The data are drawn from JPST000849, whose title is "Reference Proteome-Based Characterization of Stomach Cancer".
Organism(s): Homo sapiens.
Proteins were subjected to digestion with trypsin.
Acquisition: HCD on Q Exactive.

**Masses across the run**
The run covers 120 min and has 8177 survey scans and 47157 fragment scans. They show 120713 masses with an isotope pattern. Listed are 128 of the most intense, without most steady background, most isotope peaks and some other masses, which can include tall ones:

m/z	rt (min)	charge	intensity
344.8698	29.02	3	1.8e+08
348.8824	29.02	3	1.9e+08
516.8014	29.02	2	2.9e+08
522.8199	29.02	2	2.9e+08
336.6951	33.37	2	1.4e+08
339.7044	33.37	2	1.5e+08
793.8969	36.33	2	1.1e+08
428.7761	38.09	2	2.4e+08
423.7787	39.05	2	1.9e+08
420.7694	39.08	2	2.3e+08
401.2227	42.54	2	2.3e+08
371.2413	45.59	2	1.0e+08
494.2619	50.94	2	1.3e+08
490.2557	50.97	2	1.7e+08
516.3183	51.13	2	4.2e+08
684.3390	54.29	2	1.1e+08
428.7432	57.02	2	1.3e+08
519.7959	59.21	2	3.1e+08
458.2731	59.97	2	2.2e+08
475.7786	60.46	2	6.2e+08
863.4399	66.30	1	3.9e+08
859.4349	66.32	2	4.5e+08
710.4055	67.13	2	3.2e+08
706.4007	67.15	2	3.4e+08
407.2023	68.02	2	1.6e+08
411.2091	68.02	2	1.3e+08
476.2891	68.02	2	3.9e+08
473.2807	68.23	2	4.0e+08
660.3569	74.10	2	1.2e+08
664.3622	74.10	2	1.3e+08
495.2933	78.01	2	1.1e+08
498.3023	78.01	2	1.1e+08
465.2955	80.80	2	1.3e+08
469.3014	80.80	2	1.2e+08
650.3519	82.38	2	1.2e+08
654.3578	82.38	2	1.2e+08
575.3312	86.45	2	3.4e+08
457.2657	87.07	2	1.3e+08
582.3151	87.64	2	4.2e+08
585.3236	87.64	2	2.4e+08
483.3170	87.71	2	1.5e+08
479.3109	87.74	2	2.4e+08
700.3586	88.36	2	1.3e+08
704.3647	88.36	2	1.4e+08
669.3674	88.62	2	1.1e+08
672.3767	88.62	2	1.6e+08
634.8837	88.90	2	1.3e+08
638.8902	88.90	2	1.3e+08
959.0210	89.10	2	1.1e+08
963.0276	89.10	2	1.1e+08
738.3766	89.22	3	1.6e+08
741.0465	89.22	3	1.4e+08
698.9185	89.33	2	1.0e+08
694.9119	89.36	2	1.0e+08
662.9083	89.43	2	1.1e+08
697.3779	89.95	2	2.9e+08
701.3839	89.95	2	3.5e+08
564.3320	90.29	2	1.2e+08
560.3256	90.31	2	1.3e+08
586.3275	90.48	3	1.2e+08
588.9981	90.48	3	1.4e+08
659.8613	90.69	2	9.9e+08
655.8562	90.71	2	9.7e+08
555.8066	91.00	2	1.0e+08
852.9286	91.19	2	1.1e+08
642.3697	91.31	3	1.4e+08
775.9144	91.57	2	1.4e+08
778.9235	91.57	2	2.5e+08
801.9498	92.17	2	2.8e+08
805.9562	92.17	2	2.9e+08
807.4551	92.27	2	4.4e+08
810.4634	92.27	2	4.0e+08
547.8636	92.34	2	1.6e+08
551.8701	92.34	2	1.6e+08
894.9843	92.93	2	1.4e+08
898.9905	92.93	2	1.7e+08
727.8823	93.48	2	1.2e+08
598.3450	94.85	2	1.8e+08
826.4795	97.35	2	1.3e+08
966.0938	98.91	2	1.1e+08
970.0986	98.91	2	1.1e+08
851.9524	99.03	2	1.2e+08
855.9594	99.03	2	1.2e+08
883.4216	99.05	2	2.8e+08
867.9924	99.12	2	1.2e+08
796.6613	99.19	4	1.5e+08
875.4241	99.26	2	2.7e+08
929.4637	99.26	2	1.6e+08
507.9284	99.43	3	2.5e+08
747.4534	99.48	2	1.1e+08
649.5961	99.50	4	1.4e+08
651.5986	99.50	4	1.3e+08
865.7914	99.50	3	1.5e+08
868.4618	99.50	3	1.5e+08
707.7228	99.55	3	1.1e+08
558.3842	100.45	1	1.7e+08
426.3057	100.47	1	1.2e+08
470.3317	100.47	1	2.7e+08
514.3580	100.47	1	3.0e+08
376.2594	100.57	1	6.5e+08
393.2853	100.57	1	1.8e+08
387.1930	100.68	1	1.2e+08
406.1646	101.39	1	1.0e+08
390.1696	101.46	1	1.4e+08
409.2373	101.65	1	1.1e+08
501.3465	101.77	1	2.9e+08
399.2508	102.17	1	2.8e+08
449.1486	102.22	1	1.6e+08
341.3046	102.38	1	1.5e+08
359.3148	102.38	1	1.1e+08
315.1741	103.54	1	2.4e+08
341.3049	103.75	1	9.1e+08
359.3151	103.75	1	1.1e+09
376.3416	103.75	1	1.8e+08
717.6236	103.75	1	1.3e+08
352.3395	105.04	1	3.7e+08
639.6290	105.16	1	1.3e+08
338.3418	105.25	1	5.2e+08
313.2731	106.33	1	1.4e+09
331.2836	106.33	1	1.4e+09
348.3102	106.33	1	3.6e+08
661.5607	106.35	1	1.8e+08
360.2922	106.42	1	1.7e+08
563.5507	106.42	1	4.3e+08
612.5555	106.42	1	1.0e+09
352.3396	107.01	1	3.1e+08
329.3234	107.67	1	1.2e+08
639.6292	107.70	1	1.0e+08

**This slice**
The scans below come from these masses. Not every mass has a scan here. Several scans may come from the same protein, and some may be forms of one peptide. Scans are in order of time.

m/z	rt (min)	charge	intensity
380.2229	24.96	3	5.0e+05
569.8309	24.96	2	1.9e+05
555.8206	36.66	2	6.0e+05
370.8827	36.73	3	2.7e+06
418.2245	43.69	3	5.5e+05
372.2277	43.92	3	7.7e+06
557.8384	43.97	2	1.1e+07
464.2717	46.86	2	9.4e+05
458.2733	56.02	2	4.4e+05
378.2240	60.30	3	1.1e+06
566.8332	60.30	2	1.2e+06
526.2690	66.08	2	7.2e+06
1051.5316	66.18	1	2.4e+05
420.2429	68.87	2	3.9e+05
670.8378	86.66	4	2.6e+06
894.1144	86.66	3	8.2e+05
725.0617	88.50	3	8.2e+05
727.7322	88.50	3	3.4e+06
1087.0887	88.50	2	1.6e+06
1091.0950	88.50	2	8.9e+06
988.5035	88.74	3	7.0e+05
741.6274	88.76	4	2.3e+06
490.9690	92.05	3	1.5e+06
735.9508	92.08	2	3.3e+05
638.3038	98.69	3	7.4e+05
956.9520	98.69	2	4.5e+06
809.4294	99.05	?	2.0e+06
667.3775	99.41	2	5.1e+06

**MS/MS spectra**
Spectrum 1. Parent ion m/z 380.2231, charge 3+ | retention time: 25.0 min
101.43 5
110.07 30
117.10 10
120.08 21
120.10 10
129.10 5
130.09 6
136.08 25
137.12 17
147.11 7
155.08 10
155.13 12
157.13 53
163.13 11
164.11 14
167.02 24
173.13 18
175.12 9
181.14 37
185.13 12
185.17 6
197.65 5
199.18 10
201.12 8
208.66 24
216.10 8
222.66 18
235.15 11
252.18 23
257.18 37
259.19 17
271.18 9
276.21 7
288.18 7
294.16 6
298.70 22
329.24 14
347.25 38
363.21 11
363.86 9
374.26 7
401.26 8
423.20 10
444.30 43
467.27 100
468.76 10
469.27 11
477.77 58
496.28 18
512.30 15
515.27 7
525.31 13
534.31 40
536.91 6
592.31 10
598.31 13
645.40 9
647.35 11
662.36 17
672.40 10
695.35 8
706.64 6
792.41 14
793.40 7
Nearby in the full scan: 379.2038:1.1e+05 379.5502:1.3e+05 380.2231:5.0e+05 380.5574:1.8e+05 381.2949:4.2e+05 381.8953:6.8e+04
Peptide call: ALR(+6)PPMSQAR(+6) - 0.99
Peaks accounted for:
m/z 467.27: y4
m/z 477.77: y8 2+
m/z 157.13: a2
m/z 444.30: b4
m/z 534.31: y9 2+
m/z 347.25: b3
m/z 181.14: y1
m/z 252.18: y2
m/z 222.66: b4 2+
m/z 329.24: b3-H2O
m/z 164.11: y1-NH3
m/z 792.41: y7
m/z 598.31: y5
m/z 525.31: y9-H2O 2+
m/z 185.13: b2
m/z 469.27: y8-NH3 2+
m/z 363.21: y3-NH3
m/z 235.15: y2-NH3
m/z 163.13: y1-H2O
m/z 672.40: b6
m/z 468.76: y8-H2O 2+
m/z 271.18: b5 2+
m/z 695.35: y6
m/z 216.10: int. SQ
m/z 276.21: int. LR(+6)

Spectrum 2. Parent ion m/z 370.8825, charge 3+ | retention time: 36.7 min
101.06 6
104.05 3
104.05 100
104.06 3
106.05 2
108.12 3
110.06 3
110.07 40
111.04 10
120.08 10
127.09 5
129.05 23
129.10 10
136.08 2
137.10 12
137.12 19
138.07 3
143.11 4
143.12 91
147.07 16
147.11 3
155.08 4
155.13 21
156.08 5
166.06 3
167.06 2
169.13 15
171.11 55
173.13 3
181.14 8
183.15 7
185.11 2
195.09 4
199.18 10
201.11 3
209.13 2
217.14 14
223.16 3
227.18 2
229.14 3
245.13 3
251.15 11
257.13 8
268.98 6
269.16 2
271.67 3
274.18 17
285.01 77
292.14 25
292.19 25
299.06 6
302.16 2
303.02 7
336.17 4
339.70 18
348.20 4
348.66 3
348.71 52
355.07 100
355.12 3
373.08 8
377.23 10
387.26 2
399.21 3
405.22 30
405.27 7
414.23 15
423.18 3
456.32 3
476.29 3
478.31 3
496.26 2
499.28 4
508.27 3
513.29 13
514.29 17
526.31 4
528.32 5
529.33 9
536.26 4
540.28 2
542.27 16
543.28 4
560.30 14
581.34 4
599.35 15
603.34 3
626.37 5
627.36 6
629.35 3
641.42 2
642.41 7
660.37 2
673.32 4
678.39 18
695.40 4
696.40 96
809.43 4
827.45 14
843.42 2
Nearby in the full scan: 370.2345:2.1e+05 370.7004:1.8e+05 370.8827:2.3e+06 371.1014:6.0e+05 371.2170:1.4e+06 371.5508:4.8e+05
Peptide call: IGIMPGHIHK(+8) - 0.99
Peaks accounted for:
m/z 104.05: imm M
m/z 696.40: y6
m/z 143.12: a2
m/z 171.11: b2
m/z 348.71: y6 2+
m/z 110.07: imm H
m/z 405.22: int. PGHI
m/z 292.14: int. PGH
m/z 292.19: y2
m/z 155.13: y1
m/z 137.12: y1-H2O
m/z 274.18: y2-H2O
m/z 414.23: y7 2+
m/z 599.35: y5
m/z 217.14: int. IM-CO
m/z 827.45: y7
m/z 251.15: int. HI
m/z 405.27: y3
m/z 127.09: int. PG-CO
m/z 499.28: y9 2+
m/z 195.09: int. GH
m/z 155.08: int. PG
m/z 223.16: int. HI-CO
m/z 423.18: int. MPGH
m/z 271.67: y4 2+
m/z 245.13: int. IM
m/z 387.26: y3-H2O
m/z 302.16: int. GIM

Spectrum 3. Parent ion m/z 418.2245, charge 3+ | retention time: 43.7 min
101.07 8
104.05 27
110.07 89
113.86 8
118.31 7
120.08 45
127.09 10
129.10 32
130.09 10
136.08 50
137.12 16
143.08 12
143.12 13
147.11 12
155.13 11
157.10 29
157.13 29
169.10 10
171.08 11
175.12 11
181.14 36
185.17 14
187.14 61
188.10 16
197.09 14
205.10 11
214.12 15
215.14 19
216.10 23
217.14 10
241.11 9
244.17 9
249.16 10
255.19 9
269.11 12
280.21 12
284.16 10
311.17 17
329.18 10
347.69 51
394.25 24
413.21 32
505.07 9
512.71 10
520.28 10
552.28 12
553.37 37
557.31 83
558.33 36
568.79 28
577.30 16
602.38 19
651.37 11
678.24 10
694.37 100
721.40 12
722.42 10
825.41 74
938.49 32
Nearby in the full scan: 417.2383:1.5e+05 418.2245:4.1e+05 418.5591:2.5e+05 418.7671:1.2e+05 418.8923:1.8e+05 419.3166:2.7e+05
Peptide call: VNTLMHYNVR(+6) - 0.99
Peaks accounted for:
m/z 694.37: y5
m/z 110.07: imm H
m/z 557.31: y4
m/z 825.41: y6
m/z 187.14: int. TL-CO
m/z 347.69: y5 2+
m/z 136.08: imm Y
m/z 181.14: y1
m/z 938.49: y7
m/z 413.21: y6 2+
m/z 568.79: y9-NH3 2+
m/z 104.05: imm M
m/z 394.25: y3
m/z 216.10: int. NT
m/z 215.14: int. TL
m/z 311.17: int. NTL-H2O
m/z 188.10: int. NT-CO
m/z 577.30: y9 2+
m/z 214.12: b2
m/z 197.09: b2-NH3
m/z 280.21: y2
m/z 269.11: int. MH
m/z 520.28: y8 2+
m/z 329.18: int. NTL
m/z 241.11: int. MH-CO

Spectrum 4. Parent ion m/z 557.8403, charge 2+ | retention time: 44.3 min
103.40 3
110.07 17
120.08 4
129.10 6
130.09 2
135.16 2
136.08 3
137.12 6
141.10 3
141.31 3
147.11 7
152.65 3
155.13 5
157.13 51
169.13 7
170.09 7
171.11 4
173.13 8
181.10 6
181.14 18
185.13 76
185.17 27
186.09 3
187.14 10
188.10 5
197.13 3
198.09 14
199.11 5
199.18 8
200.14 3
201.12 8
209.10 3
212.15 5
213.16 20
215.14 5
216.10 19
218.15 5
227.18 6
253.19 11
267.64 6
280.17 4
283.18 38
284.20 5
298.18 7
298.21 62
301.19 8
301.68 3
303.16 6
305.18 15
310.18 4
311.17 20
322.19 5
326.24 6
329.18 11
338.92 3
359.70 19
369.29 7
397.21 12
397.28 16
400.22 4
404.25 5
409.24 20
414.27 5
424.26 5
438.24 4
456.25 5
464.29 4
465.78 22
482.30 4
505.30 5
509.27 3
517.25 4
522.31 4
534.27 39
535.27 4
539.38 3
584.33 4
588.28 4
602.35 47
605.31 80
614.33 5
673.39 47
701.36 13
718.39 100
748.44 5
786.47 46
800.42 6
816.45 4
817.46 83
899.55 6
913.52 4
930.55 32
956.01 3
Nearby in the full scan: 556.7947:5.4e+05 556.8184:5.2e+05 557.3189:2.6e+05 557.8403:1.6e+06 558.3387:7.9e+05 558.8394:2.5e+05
Peptide call: ALIVLAHSER(+6) - 0.99
Peaks accounted for:
m/z 718.39: y6
m/z 817.46: y7
m/z 605.31: y5
m/z 185.13: b2
m/z 298.21: b3
m/z 157.13: a2
m/z 534.27: y4
m/z 930.55: y8
m/z 185.17: int. IV-CO
m/z 465.78: y8 2+
m/z 213.16: int. IV
m/z 409.24: y7 2+
m/z 359.70: y6 2+
m/z 181.14: y1
m/z 110.07: imm H
m/z 397.28: b4
m/z 397.21: y3
m/z 199.18: int. LI-CO
m/z 369.29: a4
m/z 326.24: int. LIV
m/z 227.18: int. LI
m/z 303.16: y5 2+
m/z 322.19: int. LAH
m/z 284.20: int. VLA
m/z 310.18: y2
m/z 913.52: y8-NH3
m/z 517.25: y4-NH3
m/z 588.28: y5-NH3
m/z 209.10: int. AH

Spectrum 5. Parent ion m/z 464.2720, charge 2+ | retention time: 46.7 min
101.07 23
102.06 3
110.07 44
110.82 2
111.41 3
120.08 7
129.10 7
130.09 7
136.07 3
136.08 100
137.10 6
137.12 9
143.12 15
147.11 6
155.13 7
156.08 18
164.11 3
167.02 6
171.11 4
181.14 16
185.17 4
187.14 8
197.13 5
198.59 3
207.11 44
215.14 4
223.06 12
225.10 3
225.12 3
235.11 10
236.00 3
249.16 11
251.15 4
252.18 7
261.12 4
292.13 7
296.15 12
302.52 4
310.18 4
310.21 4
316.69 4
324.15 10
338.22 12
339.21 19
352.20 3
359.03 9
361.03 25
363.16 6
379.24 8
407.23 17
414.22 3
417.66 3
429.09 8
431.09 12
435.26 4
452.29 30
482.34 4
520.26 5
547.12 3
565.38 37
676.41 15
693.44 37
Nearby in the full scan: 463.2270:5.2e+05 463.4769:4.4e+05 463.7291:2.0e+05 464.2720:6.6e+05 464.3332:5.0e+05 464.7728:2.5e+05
Peptide call: AYQLLSAR(+6) - 0.99
Peaks accounted for:
m/z 136.08: imm Y
m/z 207.11: a2
m/z 693.44: y6
m/z 565.38: y5
m/z 452.29: y4
m/z 101.07: imm Q
m/z 339.21: y3
m/z 181.14: y1
m/z 676.41: y6-NH3
m/z 338.22: y6-H2O 2+
m/z 235.11: b2
m/z 292.13: int. YQ
m/z 252.18: y2
m/z 363.16: b3
m/z 435.26: y4-NH3
m/z 164.11: y1-NH3

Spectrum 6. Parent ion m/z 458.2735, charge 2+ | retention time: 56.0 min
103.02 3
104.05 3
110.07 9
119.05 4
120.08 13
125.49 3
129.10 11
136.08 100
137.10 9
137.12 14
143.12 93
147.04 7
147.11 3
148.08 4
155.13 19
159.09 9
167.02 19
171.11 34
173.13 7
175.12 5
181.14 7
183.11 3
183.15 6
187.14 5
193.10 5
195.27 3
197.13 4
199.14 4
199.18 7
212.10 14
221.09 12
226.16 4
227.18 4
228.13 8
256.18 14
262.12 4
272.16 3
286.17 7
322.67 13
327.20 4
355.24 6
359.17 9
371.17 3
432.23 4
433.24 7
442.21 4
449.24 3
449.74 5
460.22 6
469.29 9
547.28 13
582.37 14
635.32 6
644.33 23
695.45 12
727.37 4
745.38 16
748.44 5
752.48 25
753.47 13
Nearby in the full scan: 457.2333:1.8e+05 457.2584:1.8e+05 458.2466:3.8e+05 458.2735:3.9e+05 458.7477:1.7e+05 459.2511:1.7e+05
Peptide call: YGLLNVTK(+8) - 0.99
Peaks accounted for:
m/z 136.08: imm Y
m/z 752.48: y7
m/z 155.13: y1
m/z 137.12: y1-H2O
m/z 256.18: y2
m/z 582.37: y5
m/z 695.45: y6
m/z 221.09: b2
m/z 469.29: y4
m/z 355.24: y3
m/z 193.10: a2
m/z 327.20: int. LNV

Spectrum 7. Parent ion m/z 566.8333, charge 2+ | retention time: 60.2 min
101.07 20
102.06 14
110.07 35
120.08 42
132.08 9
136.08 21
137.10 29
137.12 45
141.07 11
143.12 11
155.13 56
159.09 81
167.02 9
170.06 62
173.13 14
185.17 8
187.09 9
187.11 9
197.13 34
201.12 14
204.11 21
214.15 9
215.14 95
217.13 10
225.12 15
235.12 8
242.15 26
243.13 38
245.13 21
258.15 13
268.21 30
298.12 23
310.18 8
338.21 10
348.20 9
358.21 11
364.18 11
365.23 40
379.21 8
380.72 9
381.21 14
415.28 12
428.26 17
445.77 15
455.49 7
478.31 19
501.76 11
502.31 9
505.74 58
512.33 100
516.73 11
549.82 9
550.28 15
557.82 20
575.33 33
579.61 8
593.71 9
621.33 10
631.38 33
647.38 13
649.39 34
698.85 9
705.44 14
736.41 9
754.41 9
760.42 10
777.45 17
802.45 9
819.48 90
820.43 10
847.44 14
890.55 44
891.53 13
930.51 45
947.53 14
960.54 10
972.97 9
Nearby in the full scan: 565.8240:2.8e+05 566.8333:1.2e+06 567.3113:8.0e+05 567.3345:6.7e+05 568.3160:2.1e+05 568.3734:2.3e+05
Peptide call: ELLQHPFLK(+8) - 0.99
Peaks accounted for:
m/z 512.33: y4
m/z 215.14: a2
m/z 155.13: y1
m/z 137.12: y1-H2O
m/z 120.08: imm F
m/z 243.13: b2
m/z 110.07: imm H
m/z 649.39: y5
m/z 268.21: y2
m/z 101.07: imm Q
m/z 557.82: parent-H2O 2+
m/z 777.45: y6
m/z 445.77: y7 2+
m/z 225.12: b2-H2O
m/z 102.06: a1
m/z 415.28: y3
m/z 358.21: int. PFL
m/z 338.21: b3-H2O
m/z 960.54: b8-H2O
m/z 760.42: y6-NH3
m/z 380.72: y6-NH3 2+

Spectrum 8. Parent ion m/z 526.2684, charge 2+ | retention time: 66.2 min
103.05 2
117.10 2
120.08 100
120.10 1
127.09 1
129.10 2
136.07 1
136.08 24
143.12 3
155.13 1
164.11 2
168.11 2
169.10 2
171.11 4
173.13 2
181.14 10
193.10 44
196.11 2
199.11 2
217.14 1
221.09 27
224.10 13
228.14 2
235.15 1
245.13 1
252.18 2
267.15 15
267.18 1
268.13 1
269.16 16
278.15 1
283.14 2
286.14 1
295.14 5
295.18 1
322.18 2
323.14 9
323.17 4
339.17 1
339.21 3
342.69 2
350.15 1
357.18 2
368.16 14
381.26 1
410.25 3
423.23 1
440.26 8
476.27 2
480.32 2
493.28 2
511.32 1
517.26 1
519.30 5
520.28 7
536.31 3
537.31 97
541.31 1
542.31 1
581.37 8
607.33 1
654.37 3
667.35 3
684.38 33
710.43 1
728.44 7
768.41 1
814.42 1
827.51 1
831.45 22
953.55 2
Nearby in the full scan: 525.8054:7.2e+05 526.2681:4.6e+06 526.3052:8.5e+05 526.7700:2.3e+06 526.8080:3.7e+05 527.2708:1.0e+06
Peptide call: GYFFPTSAR(+6) - 0.99
Peaks accounted for:
m/z 120.08: imm F
m/z 537.31: y5
m/z 193.10: a2
m/z 684.38: y6
m/z 221.09: b2
m/z 136.08: imm Y
m/z 831.45: y7
m/z 269.16: y5 2+
m/z 267.15: int. FF-CO
m/z 368.16: b3
m/z 181.14: y1
m/z 440.26: y4
m/z 520.28: y5-NH3
m/z 519.30: y5-H2O
m/z 295.14: int. FF
m/z 171.11: int. PT-CO
m/z 339.21: y3
m/z 667.35: y6-NH3
m/z 199.11: int. PT
m/z 164.11: y1-NH3
m/z 342.69: y6 2+
m/z 322.18: y3-NH3
m/z 357.18: int. PTSA
m/z 252.18: y2
m/z 217.14: int. FP-CO
m/z 245.13: int. FP
m/z 268.13: int. PTS-H2O
m/z 517.26: parent-H2O 2+
m/z 350.15: b3-H2O
m/z 814.42: y7-NH3
m/z 235.15: y2-NH3
m/z 286.14: int. PTS
m/z 423.23: y4-NH3

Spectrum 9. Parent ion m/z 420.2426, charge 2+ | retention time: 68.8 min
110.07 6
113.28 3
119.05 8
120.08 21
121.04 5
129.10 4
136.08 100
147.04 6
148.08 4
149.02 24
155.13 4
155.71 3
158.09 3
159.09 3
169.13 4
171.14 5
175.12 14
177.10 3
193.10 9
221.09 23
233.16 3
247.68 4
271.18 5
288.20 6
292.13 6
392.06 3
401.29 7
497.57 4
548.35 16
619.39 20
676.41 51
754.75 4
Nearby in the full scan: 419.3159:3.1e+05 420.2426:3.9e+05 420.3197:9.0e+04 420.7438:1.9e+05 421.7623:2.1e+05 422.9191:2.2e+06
Peptide call: YGAFLLR - 0.99
Peaks accounted for:
m/z 136.08: imm Y
m/z 676.41: y6
m/z 221.09: b2
m/z 120.08: imm F
m/z 619.39: y5
m/z 548.35: y4
m/z 175.12: y1
m/z 193.10: a2
m/z 401.29: y3
m/z 288.20: y2
m/z 292.13: b3
m/z 271.18: y2-NH3
m/z 158.09: y1-NH3

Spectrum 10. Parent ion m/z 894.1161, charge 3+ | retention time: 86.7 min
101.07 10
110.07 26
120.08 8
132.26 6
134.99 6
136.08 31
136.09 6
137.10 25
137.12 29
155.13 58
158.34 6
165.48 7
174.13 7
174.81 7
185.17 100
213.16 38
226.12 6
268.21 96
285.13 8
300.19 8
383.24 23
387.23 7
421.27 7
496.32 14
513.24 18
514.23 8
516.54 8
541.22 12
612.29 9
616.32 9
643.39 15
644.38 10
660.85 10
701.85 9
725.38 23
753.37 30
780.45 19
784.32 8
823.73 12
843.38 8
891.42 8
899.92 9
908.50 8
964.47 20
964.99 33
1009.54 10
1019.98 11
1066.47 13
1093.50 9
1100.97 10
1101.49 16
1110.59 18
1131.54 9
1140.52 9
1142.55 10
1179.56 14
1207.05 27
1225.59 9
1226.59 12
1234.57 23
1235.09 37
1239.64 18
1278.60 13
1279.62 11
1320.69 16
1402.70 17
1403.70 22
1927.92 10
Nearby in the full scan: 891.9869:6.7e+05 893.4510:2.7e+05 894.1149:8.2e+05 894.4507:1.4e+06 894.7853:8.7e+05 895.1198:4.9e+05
Peptide call: LVSGMQHPGSAGGVYETTQHFIDIK(+8) - 0.99
Peaks accounted for:
m/z 185.17: a2
m/z 268.21: y2
m/z 155.13: y1
m/z 213.16: b2
m/z 136.08: imm Y
m/z 753.37: b7
m/z 137.12: y1-H2O
m/z 1207.05: b23 2+
m/z 110.07: imm H
m/z 383.24: y3
m/z 725.38: a7
m/z 1403.70: y11 isotope
m/z 964.47: y18 2+
m/z 780.45: y6
m/z 1110.59: y9
m/z 1239.64: y10
m/z 1402.70: y11
m/z 643.39: y5
m/z 496.32: y4
m/z 1179.56: b13
m/z 1278.60: b14
m/z 1009.54: y8
m/z 101.07: imm Q
m/z 701.85: y11 2+
m/z 1225.59: y23-H2O 2+
m/z 616.32: b6
m/z 120.08: imm F
m/z 300.19: b3
m/z 908.50: y7
m/z 285.13: int. HF

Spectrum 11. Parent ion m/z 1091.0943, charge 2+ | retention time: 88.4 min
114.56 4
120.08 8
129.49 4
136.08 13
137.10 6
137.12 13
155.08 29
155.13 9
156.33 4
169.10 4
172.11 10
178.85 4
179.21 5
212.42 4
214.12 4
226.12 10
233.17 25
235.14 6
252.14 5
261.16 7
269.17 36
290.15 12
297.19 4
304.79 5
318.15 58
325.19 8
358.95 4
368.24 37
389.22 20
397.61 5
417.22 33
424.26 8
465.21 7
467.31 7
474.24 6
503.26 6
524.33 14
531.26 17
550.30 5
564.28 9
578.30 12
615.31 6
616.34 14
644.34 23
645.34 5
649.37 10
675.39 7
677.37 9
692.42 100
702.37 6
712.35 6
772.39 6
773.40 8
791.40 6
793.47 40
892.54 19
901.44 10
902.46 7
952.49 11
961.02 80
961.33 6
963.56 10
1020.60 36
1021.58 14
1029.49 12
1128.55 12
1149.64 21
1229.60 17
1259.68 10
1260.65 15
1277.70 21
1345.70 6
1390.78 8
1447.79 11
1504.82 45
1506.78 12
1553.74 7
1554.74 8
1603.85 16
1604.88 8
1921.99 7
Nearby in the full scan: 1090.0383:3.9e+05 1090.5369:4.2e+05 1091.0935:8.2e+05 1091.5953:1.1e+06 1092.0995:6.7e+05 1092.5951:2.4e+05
Peptide call: FLPGYVGGIQEGAVTPAGVVNK(+8) - 0.99
Peaks accounted for:
m/z 692.42: y7
m/z 961.02: y20 2+
m/z 318.15: int. PGY
m/z 1504.82: y16
m/z 793.47: y8
m/z 368.24: y3
m/z 269.17: y2
m/z 1020.60: y11
m/z 417.22: int. PGYV
m/z 155.08: int. PG
m/z 233.17: a2
m/z 1149.64: y12
m/z 1277.70: y13
m/z 892.54: y9
m/z 531.26: int. PGYVGG
m/z 1260.65: y13-NH3
m/z 524.33: y5
m/z 137.12: y1-H2O
m/z 136.08: imm Y
m/z 578.30: b5
m/z 1447.79: y15
m/z 952.49: y20-NH3 2+
m/z 226.12: int. PAG
m/z 963.56: y10
m/z 1259.68: y13-H2O
m/z 155.13: y1
m/z 677.37: b6
m/z 120.08: imm F
m/z 424.26: int. PAGVV
m/z 325.19: int. PAGV
m/z 773.40: b8-H2O
m/z 1390.78: y14
m/z 261.16: b2
m/z 467.31: y4
m/z 675.39: y7-NH3
m/z 791.40: b8
m/z 474.24: int. PGYVG
m/z 252.14: y2-NH3
m/z 550.30: a5
m/z 214.12: int. VN
m/z 169.10: int. PA

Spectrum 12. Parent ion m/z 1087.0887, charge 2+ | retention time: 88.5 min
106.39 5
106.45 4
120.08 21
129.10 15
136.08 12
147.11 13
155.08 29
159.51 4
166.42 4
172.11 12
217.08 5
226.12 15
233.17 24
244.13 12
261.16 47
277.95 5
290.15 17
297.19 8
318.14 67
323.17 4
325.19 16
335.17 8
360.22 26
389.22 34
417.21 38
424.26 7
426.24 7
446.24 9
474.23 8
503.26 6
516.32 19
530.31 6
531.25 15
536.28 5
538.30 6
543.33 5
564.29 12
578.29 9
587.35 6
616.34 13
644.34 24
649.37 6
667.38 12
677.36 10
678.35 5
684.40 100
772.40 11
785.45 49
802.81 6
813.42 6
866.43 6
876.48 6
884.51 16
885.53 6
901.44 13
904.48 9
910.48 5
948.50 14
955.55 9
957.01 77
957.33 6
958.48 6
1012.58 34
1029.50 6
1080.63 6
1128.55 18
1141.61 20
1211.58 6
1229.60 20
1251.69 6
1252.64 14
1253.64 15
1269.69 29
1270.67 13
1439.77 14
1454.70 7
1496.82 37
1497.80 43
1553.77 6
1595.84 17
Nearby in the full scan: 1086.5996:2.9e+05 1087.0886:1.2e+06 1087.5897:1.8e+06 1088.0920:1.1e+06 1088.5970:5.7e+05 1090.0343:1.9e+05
Against scan 11, the neutral mass is about 8.01 Da lighter. Shared peaks include scan 11's b2, b5 and b6. Moved by the same mass: that scan's y1 to 147.11, y3 to 360.22, y5 to 516.32, y7 to 684.40, y8 to 785.45.
Peptide call: FLPGYVGGIQEGAVTPAGVVNK - 0.99
Peaks accounted for:
m/z 684.40: y7
m/z 957.01: y20 2+
m/z 318.14: int. PGY
m/z 785.45: y8
m/z 261.16: b2
m/z 417.21: int. PGYV
m/z 1496.82: y16
m/z 1012.58: y11
m/z 155.08: int. PG
m/z 1269.69: y13
m/z 360.22: y3
m/z 233.17: a2
m/z 120.08: imm F
m/z 1141.61: y12
m/z 516.32: y5
m/z 884.51: y9
m/z 325.19: int. PAGV
m/z 226.12: int. PAG
m/z 531.25: int. PGYVGG
m/z 129.10: y1-H2O
m/z 1253.64: y13-NH3 isotope
m/z 1439.77: y15
m/z 948.50: y20-NH3 2+
m/z 1252.64: y13-NH3
m/z 147.11: y1
m/z 136.08: imm Y
m/z 244.13: y2-NH3
m/z 667.38: y7-NH3
m/z 677.36: b6
m/z 578.29: b5
m/z 904.48: b9
m/z 955.55: y10
m/z 474.23: int. PGYVG
m/z 1251.69: y13-H2O
m/z 649.37: a6
m/z 587.35: y6

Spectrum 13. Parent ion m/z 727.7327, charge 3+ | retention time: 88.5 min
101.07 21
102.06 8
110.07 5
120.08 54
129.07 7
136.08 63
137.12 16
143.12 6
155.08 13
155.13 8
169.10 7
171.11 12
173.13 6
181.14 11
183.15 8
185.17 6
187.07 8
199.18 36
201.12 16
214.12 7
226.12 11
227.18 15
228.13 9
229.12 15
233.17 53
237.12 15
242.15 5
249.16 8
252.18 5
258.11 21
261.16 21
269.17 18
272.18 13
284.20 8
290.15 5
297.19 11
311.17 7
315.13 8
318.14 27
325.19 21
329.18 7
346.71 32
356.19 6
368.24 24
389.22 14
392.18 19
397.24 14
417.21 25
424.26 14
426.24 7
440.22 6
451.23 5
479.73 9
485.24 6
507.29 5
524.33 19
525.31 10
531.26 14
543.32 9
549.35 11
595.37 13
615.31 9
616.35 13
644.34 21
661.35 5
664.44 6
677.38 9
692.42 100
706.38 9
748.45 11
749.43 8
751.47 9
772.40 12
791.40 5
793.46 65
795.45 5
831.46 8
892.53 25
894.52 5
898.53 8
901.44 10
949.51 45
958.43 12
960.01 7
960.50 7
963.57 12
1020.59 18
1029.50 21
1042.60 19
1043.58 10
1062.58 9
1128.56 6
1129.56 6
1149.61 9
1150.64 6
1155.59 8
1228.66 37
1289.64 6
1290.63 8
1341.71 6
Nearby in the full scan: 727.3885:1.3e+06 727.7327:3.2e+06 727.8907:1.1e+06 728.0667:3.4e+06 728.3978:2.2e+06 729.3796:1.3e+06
The same neutral mass as scan 11, at another charge and at about the same time. Shared peaks include that scan's y1, y2, y3, y5, y7, y9, y10 and y11.
Peptide call: FLPGYVGGIQEGAVTPAGVVNK(+8) - 0.99
Peaks accounted for:
m/z 692.42: y7
m/z 136.08: imm Y
m/z 120.08: imm F
m/z 233.17: a2
m/z 346.71: y7 2+
m/z 318.14: int. PGY
m/z 892.53: y9
m/z 417.21: int. PGYV
m/z 368.24: y3
m/z 101.07: imm Q
m/z 258.11: int. EGA
m/z 261.16: b2
m/z 325.19: int. PAGV
m/z 524.33: y5
m/z 269.17: y2
m/z 1020.59: y11
m/z 137.12: y1-H2O
m/z 397.24: y8 2+
m/z 531.26: int. PGYVGG
m/z 424.26: int. PAGVV
m/z 595.37: y6
m/z 963.57: y10
m/z 226.12: int. PAG
m/z 228.13: int. GGI
m/z 155.13: y1
m/z 102.06: imm E
m/z 315.13: int. QEG
m/z 329.18: int. GAVT
m/z 214.12: int. VGG
m/z 356.19: int. GGIQ

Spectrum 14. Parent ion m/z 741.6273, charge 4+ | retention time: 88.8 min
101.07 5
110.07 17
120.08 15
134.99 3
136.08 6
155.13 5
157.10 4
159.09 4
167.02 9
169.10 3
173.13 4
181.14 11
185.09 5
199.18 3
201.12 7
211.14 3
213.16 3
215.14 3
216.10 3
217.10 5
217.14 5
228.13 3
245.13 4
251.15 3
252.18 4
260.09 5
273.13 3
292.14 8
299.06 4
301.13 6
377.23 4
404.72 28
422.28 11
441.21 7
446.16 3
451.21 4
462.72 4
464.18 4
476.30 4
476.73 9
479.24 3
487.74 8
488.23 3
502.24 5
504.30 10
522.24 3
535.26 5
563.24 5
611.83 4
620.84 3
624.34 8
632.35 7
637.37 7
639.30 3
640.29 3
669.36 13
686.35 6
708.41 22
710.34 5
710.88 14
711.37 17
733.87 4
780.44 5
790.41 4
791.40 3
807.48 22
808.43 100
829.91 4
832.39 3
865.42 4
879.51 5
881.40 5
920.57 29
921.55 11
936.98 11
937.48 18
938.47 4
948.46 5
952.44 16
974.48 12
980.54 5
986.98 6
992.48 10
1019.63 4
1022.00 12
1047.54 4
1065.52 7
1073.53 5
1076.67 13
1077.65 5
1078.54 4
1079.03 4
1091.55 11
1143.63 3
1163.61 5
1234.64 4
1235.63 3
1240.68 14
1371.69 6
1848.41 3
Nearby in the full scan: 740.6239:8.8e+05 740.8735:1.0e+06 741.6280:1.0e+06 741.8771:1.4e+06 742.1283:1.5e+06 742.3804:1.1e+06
Peptide call: GPHLVQSDGTVPFWAHAGNAIPSSDQIR(+6) - 0.99
Peaks accounted for:
m/z 808.43: y7
m/z 404.72: y7 2+
m/z 937.48: y17 2+ isotope
m/z 711.37: y6
m/z 110.07: imm H
m/z 120.08: imm F
m/z 1022.00: b20 2+
m/z 974.48: b10-H2O
m/z 936.98: y17 2+
m/z 181.14: y1
m/z 422.28: y3
m/z 1091.55: b11
m/z 504.30: b5
m/z 992.48: b10
m/z 292.14: b3
m/z 624.34: y5
m/z 487.74: b10-H2O 2+
m/z 632.35: b6
m/z 201.12: int. TV
m/z 1065.52: y20 2+
m/z 1371.69: y13
m/z 686.35: y13 2+
m/z 185.09: int. PS
m/z 502.24: int. PFWA
m/z 217.14: int. PF-CO
m/z 1073.53: b11-H2O
m/z 710.34: int. PFWAHA
m/z 1163.61: y11
m/z 260.09: int. SDG
m/z 101.07: imm Q
m/z 865.42: b16 2+
m/z 159.09: imm W
m/z 245.13: int. PF
m/z 1234.64: y12
m/z 173.13: int. TV-CO
m/z 1078.54: b21 2+
m/z 790.41: y7-H2O
m/z 157.10: int. PS-CO
m/z 476.30: a5
m/z 228.13: int. VQ
m/z 791.40: y7-NH3
m/z 251.15: int. HL
m/z 488.23: b10-NH3 2+
m/z 216.10: int. QS
m/z 213.16: int. LV
m/z 639.30: int. PFWAH
m/z 211.14: int. IP

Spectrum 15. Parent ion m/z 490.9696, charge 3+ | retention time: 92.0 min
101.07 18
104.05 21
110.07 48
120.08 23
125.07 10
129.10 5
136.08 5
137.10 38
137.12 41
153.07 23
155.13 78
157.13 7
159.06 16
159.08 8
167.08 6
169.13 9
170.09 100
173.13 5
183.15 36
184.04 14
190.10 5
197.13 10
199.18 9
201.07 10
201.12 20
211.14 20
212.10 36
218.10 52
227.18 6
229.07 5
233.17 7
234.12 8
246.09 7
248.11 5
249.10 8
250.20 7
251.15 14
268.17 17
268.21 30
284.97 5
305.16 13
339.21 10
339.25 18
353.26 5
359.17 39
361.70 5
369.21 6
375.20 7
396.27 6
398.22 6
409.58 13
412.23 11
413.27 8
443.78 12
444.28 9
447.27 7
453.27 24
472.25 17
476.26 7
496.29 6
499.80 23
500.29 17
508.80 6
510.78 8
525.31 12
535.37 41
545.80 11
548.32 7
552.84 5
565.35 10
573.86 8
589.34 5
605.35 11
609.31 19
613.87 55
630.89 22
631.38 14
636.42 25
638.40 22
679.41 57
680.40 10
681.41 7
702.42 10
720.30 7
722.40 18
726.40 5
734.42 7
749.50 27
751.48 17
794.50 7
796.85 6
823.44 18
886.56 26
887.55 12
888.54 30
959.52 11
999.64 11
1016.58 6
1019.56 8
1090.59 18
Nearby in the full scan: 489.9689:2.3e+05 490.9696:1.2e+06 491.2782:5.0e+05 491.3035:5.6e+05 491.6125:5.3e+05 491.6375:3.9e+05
Peptide call: IPNFLHLTPVAIK(+8) - 0.99
Peaks accounted for:
m/z 155.13: y1
m/z 679.41: y12 2+
m/z 110.07: imm H
m/z 137.12: y1-H2O
m/z 535.37: y5
m/z 359.17: int. PNF
m/z 183.15: a2
m/z 268.21: y2
m/z 749.50: y7
m/z 886.56: y8
m/z 636.42: y6
m/z 453.27: y12 3+
m/z 120.08: imm F
m/z 630.89: y11 2+
m/z 211.14: b2
m/z 609.31: int. PNFLH
m/z 339.25: y3
m/z 722.40: b6
m/z 472.25: b4
m/z 268.17: int. PVA
m/z 443.78: y8 2+
m/z 999.64: y9
m/z 565.35: y10-NH3 2+
m/z 573.86: y10 2+
m/z 250.20: y2-H2O
m/z 375.20: int. NFL
m/z 398.22: int. FLH
m/z 369.21: int. TPVA
m/z 361.70: b6 2+

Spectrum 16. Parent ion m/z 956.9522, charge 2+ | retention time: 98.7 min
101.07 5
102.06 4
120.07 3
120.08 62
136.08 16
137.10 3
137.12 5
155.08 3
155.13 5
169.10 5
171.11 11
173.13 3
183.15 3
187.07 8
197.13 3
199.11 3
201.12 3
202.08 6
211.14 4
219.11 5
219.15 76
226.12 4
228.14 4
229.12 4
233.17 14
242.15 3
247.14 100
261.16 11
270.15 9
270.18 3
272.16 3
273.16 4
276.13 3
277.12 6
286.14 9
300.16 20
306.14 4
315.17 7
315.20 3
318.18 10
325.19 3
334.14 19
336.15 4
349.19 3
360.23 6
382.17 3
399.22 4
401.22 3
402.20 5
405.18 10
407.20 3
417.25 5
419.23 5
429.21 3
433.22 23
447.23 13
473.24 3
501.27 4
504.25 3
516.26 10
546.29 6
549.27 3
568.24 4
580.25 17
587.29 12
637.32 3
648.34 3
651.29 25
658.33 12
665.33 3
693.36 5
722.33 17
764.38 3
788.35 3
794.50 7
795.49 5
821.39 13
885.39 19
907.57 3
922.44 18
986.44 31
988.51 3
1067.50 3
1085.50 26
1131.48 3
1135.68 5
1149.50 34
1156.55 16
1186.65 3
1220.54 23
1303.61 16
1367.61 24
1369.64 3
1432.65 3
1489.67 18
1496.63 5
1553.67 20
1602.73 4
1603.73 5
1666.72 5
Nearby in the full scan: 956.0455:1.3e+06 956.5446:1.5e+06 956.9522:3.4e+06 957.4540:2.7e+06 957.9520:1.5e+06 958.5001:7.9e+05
Peptide call: VFIGEFAYTYAAM(ox)YDK(+8) - 0.99
Peaks accounted for:
m/z 247.14: b2
m/z 219.15: a2
m/z 120.08: imm F
m/z 1149.50: y9
m/z 986.44: y8
m/z 1085.50: y9-CH4SO
m/z 651.29: y5
m/z 1367.61: y11
m/z 433.22: y3
m/z 1220.54: y10
m/z 300.16: int. IGE
m/z 1553.67: y13
m/z 334.14: int. GEF
m/z 885.39: y7
m/z 922.44: y8-CH4SO
m/z 1489.67: y13-CH4SO
m/z 722.33: y6
m/z 580.25: y4
m/z 1156.55: y10-CH4SO
m/z 1303.61: y11-CH4SO
m/z 136.08: imm Y
m/z 233.17: int. FI-CO
m/z 447.23: int. FIGE
m/z 821.39: y7-CH4SO
m/z 658.33: y6-CH4SO
m/z 587.29: y5-CH4SO
m/z 171.11: int. IG
m/z 261.16: int. FI
m/z 516.26: y4-CH4SO
m/z 405.18: int. GEFA
m/z 318.18: int. FIG
m/z 270.15: y2
m/z 187.07: int. GE
m/z 360.23: b3
m/z 546.29: b5
m/z 277.12: int. EF
m/z 219.11: int. FA
m/z 155.13: y1
m/z 417.25: b4
m/z 137.12: y1-H2O
m/z 1496.63: y12
m/z 693.36: b6
m/z 336.15: int. AYT
m/z 102.06: imm E
m/z 306.14: int. YAA
m/z 1432.65: y12-CH4SO
m/z 382.17: int. FAY
m/z 1131.48: y9-H2O

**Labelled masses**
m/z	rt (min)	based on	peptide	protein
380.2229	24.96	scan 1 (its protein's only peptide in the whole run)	ALR(+6)PPMSQAR(+6)	CAPS (rests on one peptide)
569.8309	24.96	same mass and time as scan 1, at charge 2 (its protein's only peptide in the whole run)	ALR(+6)PPMSQAR(+6)	CAPS (rests on one peptide)
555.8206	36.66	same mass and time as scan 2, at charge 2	IGIMPGHIHK(+8)	SUCLG1
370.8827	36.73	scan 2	IGIMPGHIHK(+8)	SUCLG1
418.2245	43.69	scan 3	VNTLMHYNVR(+6)	PLXNB2
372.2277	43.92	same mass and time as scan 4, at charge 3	ALIVLAHSER(+6)	NQO1
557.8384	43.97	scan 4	ALIVLAHSER(+6)	NQO1
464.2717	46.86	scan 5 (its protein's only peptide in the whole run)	AYQLLSAR(+6)	SLC52A2 (rests on one peptide)
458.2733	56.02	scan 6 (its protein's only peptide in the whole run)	YGLLNVTK(+8)	ARHGAP12 (rests on one peptide)
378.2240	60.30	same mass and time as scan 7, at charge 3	ELLQHPFLK(+8)	PAK2 (or a close relative)
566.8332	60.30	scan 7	ELLQHPFLK(+8)	PAK2 (or a close relative)
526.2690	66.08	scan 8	GYFFPTSAR(+6)	DHCR7
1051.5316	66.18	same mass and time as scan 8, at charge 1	GYFFPTSAR(+6)	DHCR7
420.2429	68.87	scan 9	YGAFLLR	PDCD11
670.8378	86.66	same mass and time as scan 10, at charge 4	LVSGMQHPGSAGGVYETTQHFIDIK(+8)	LMAN1
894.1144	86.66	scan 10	LVSGMQHPGSAGGVYETTQHFIDIK(+8)	LMAN1
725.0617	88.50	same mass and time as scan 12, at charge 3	FLPGYVGGIQEGAVTPAGVVNK	DHCR7
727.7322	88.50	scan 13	FLPGYVGGIQEGAVTPAGVVNK(+8)	DHCR7
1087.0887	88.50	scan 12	FLPGYVGGIQEGAVTPAGVVNK	DHCR7
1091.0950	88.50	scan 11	FLPGYVGGIQEGAVTPAGVVNK(+8)	DHCR7
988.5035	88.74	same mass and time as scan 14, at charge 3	GPHLVQSDGTVPFWAHAGNAIPSSDQIR(+6)	LMAN1
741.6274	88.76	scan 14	GPHLVQSDGTVPFWAHAGNAIPSSDQIR(+6)	LMAN1
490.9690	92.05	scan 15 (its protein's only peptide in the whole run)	IPNFLHLTPVAIK(+8)	MRPS35 (rests on one peptide)
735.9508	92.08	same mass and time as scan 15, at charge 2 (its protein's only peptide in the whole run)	IPNFLHLTPVAIK(+8)	MRPS35 (rests on one peptide)
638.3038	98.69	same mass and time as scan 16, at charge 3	VFIGEFAYTYAAM(ox)YDK(+8)	NQO1
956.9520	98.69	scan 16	VFIGEFAYTYAAM(ox)YDK(+8)	NQO1
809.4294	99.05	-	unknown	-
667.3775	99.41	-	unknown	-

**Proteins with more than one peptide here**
- Scans 4 and 16: 2 peptides of NAD(P)H dehydrogenase [quinone] 1 (NQO1, P15559). These scans cover residues 6-15 and 120-135 of its 274 residues.
- Scans 8, 11, 12 and 13: 2 peptides of 7-dehydrocholesterol reductase (DHCR7, Q9UBM7). These scans cover residues 121-142 and 199-207 of its 475 residues.
- Scans 10 and 14: 2 peptides of Protein ERGIC-53 (LMAN1, P49257). These scans cover residues 54-81 and 416-440 of its 510 residues.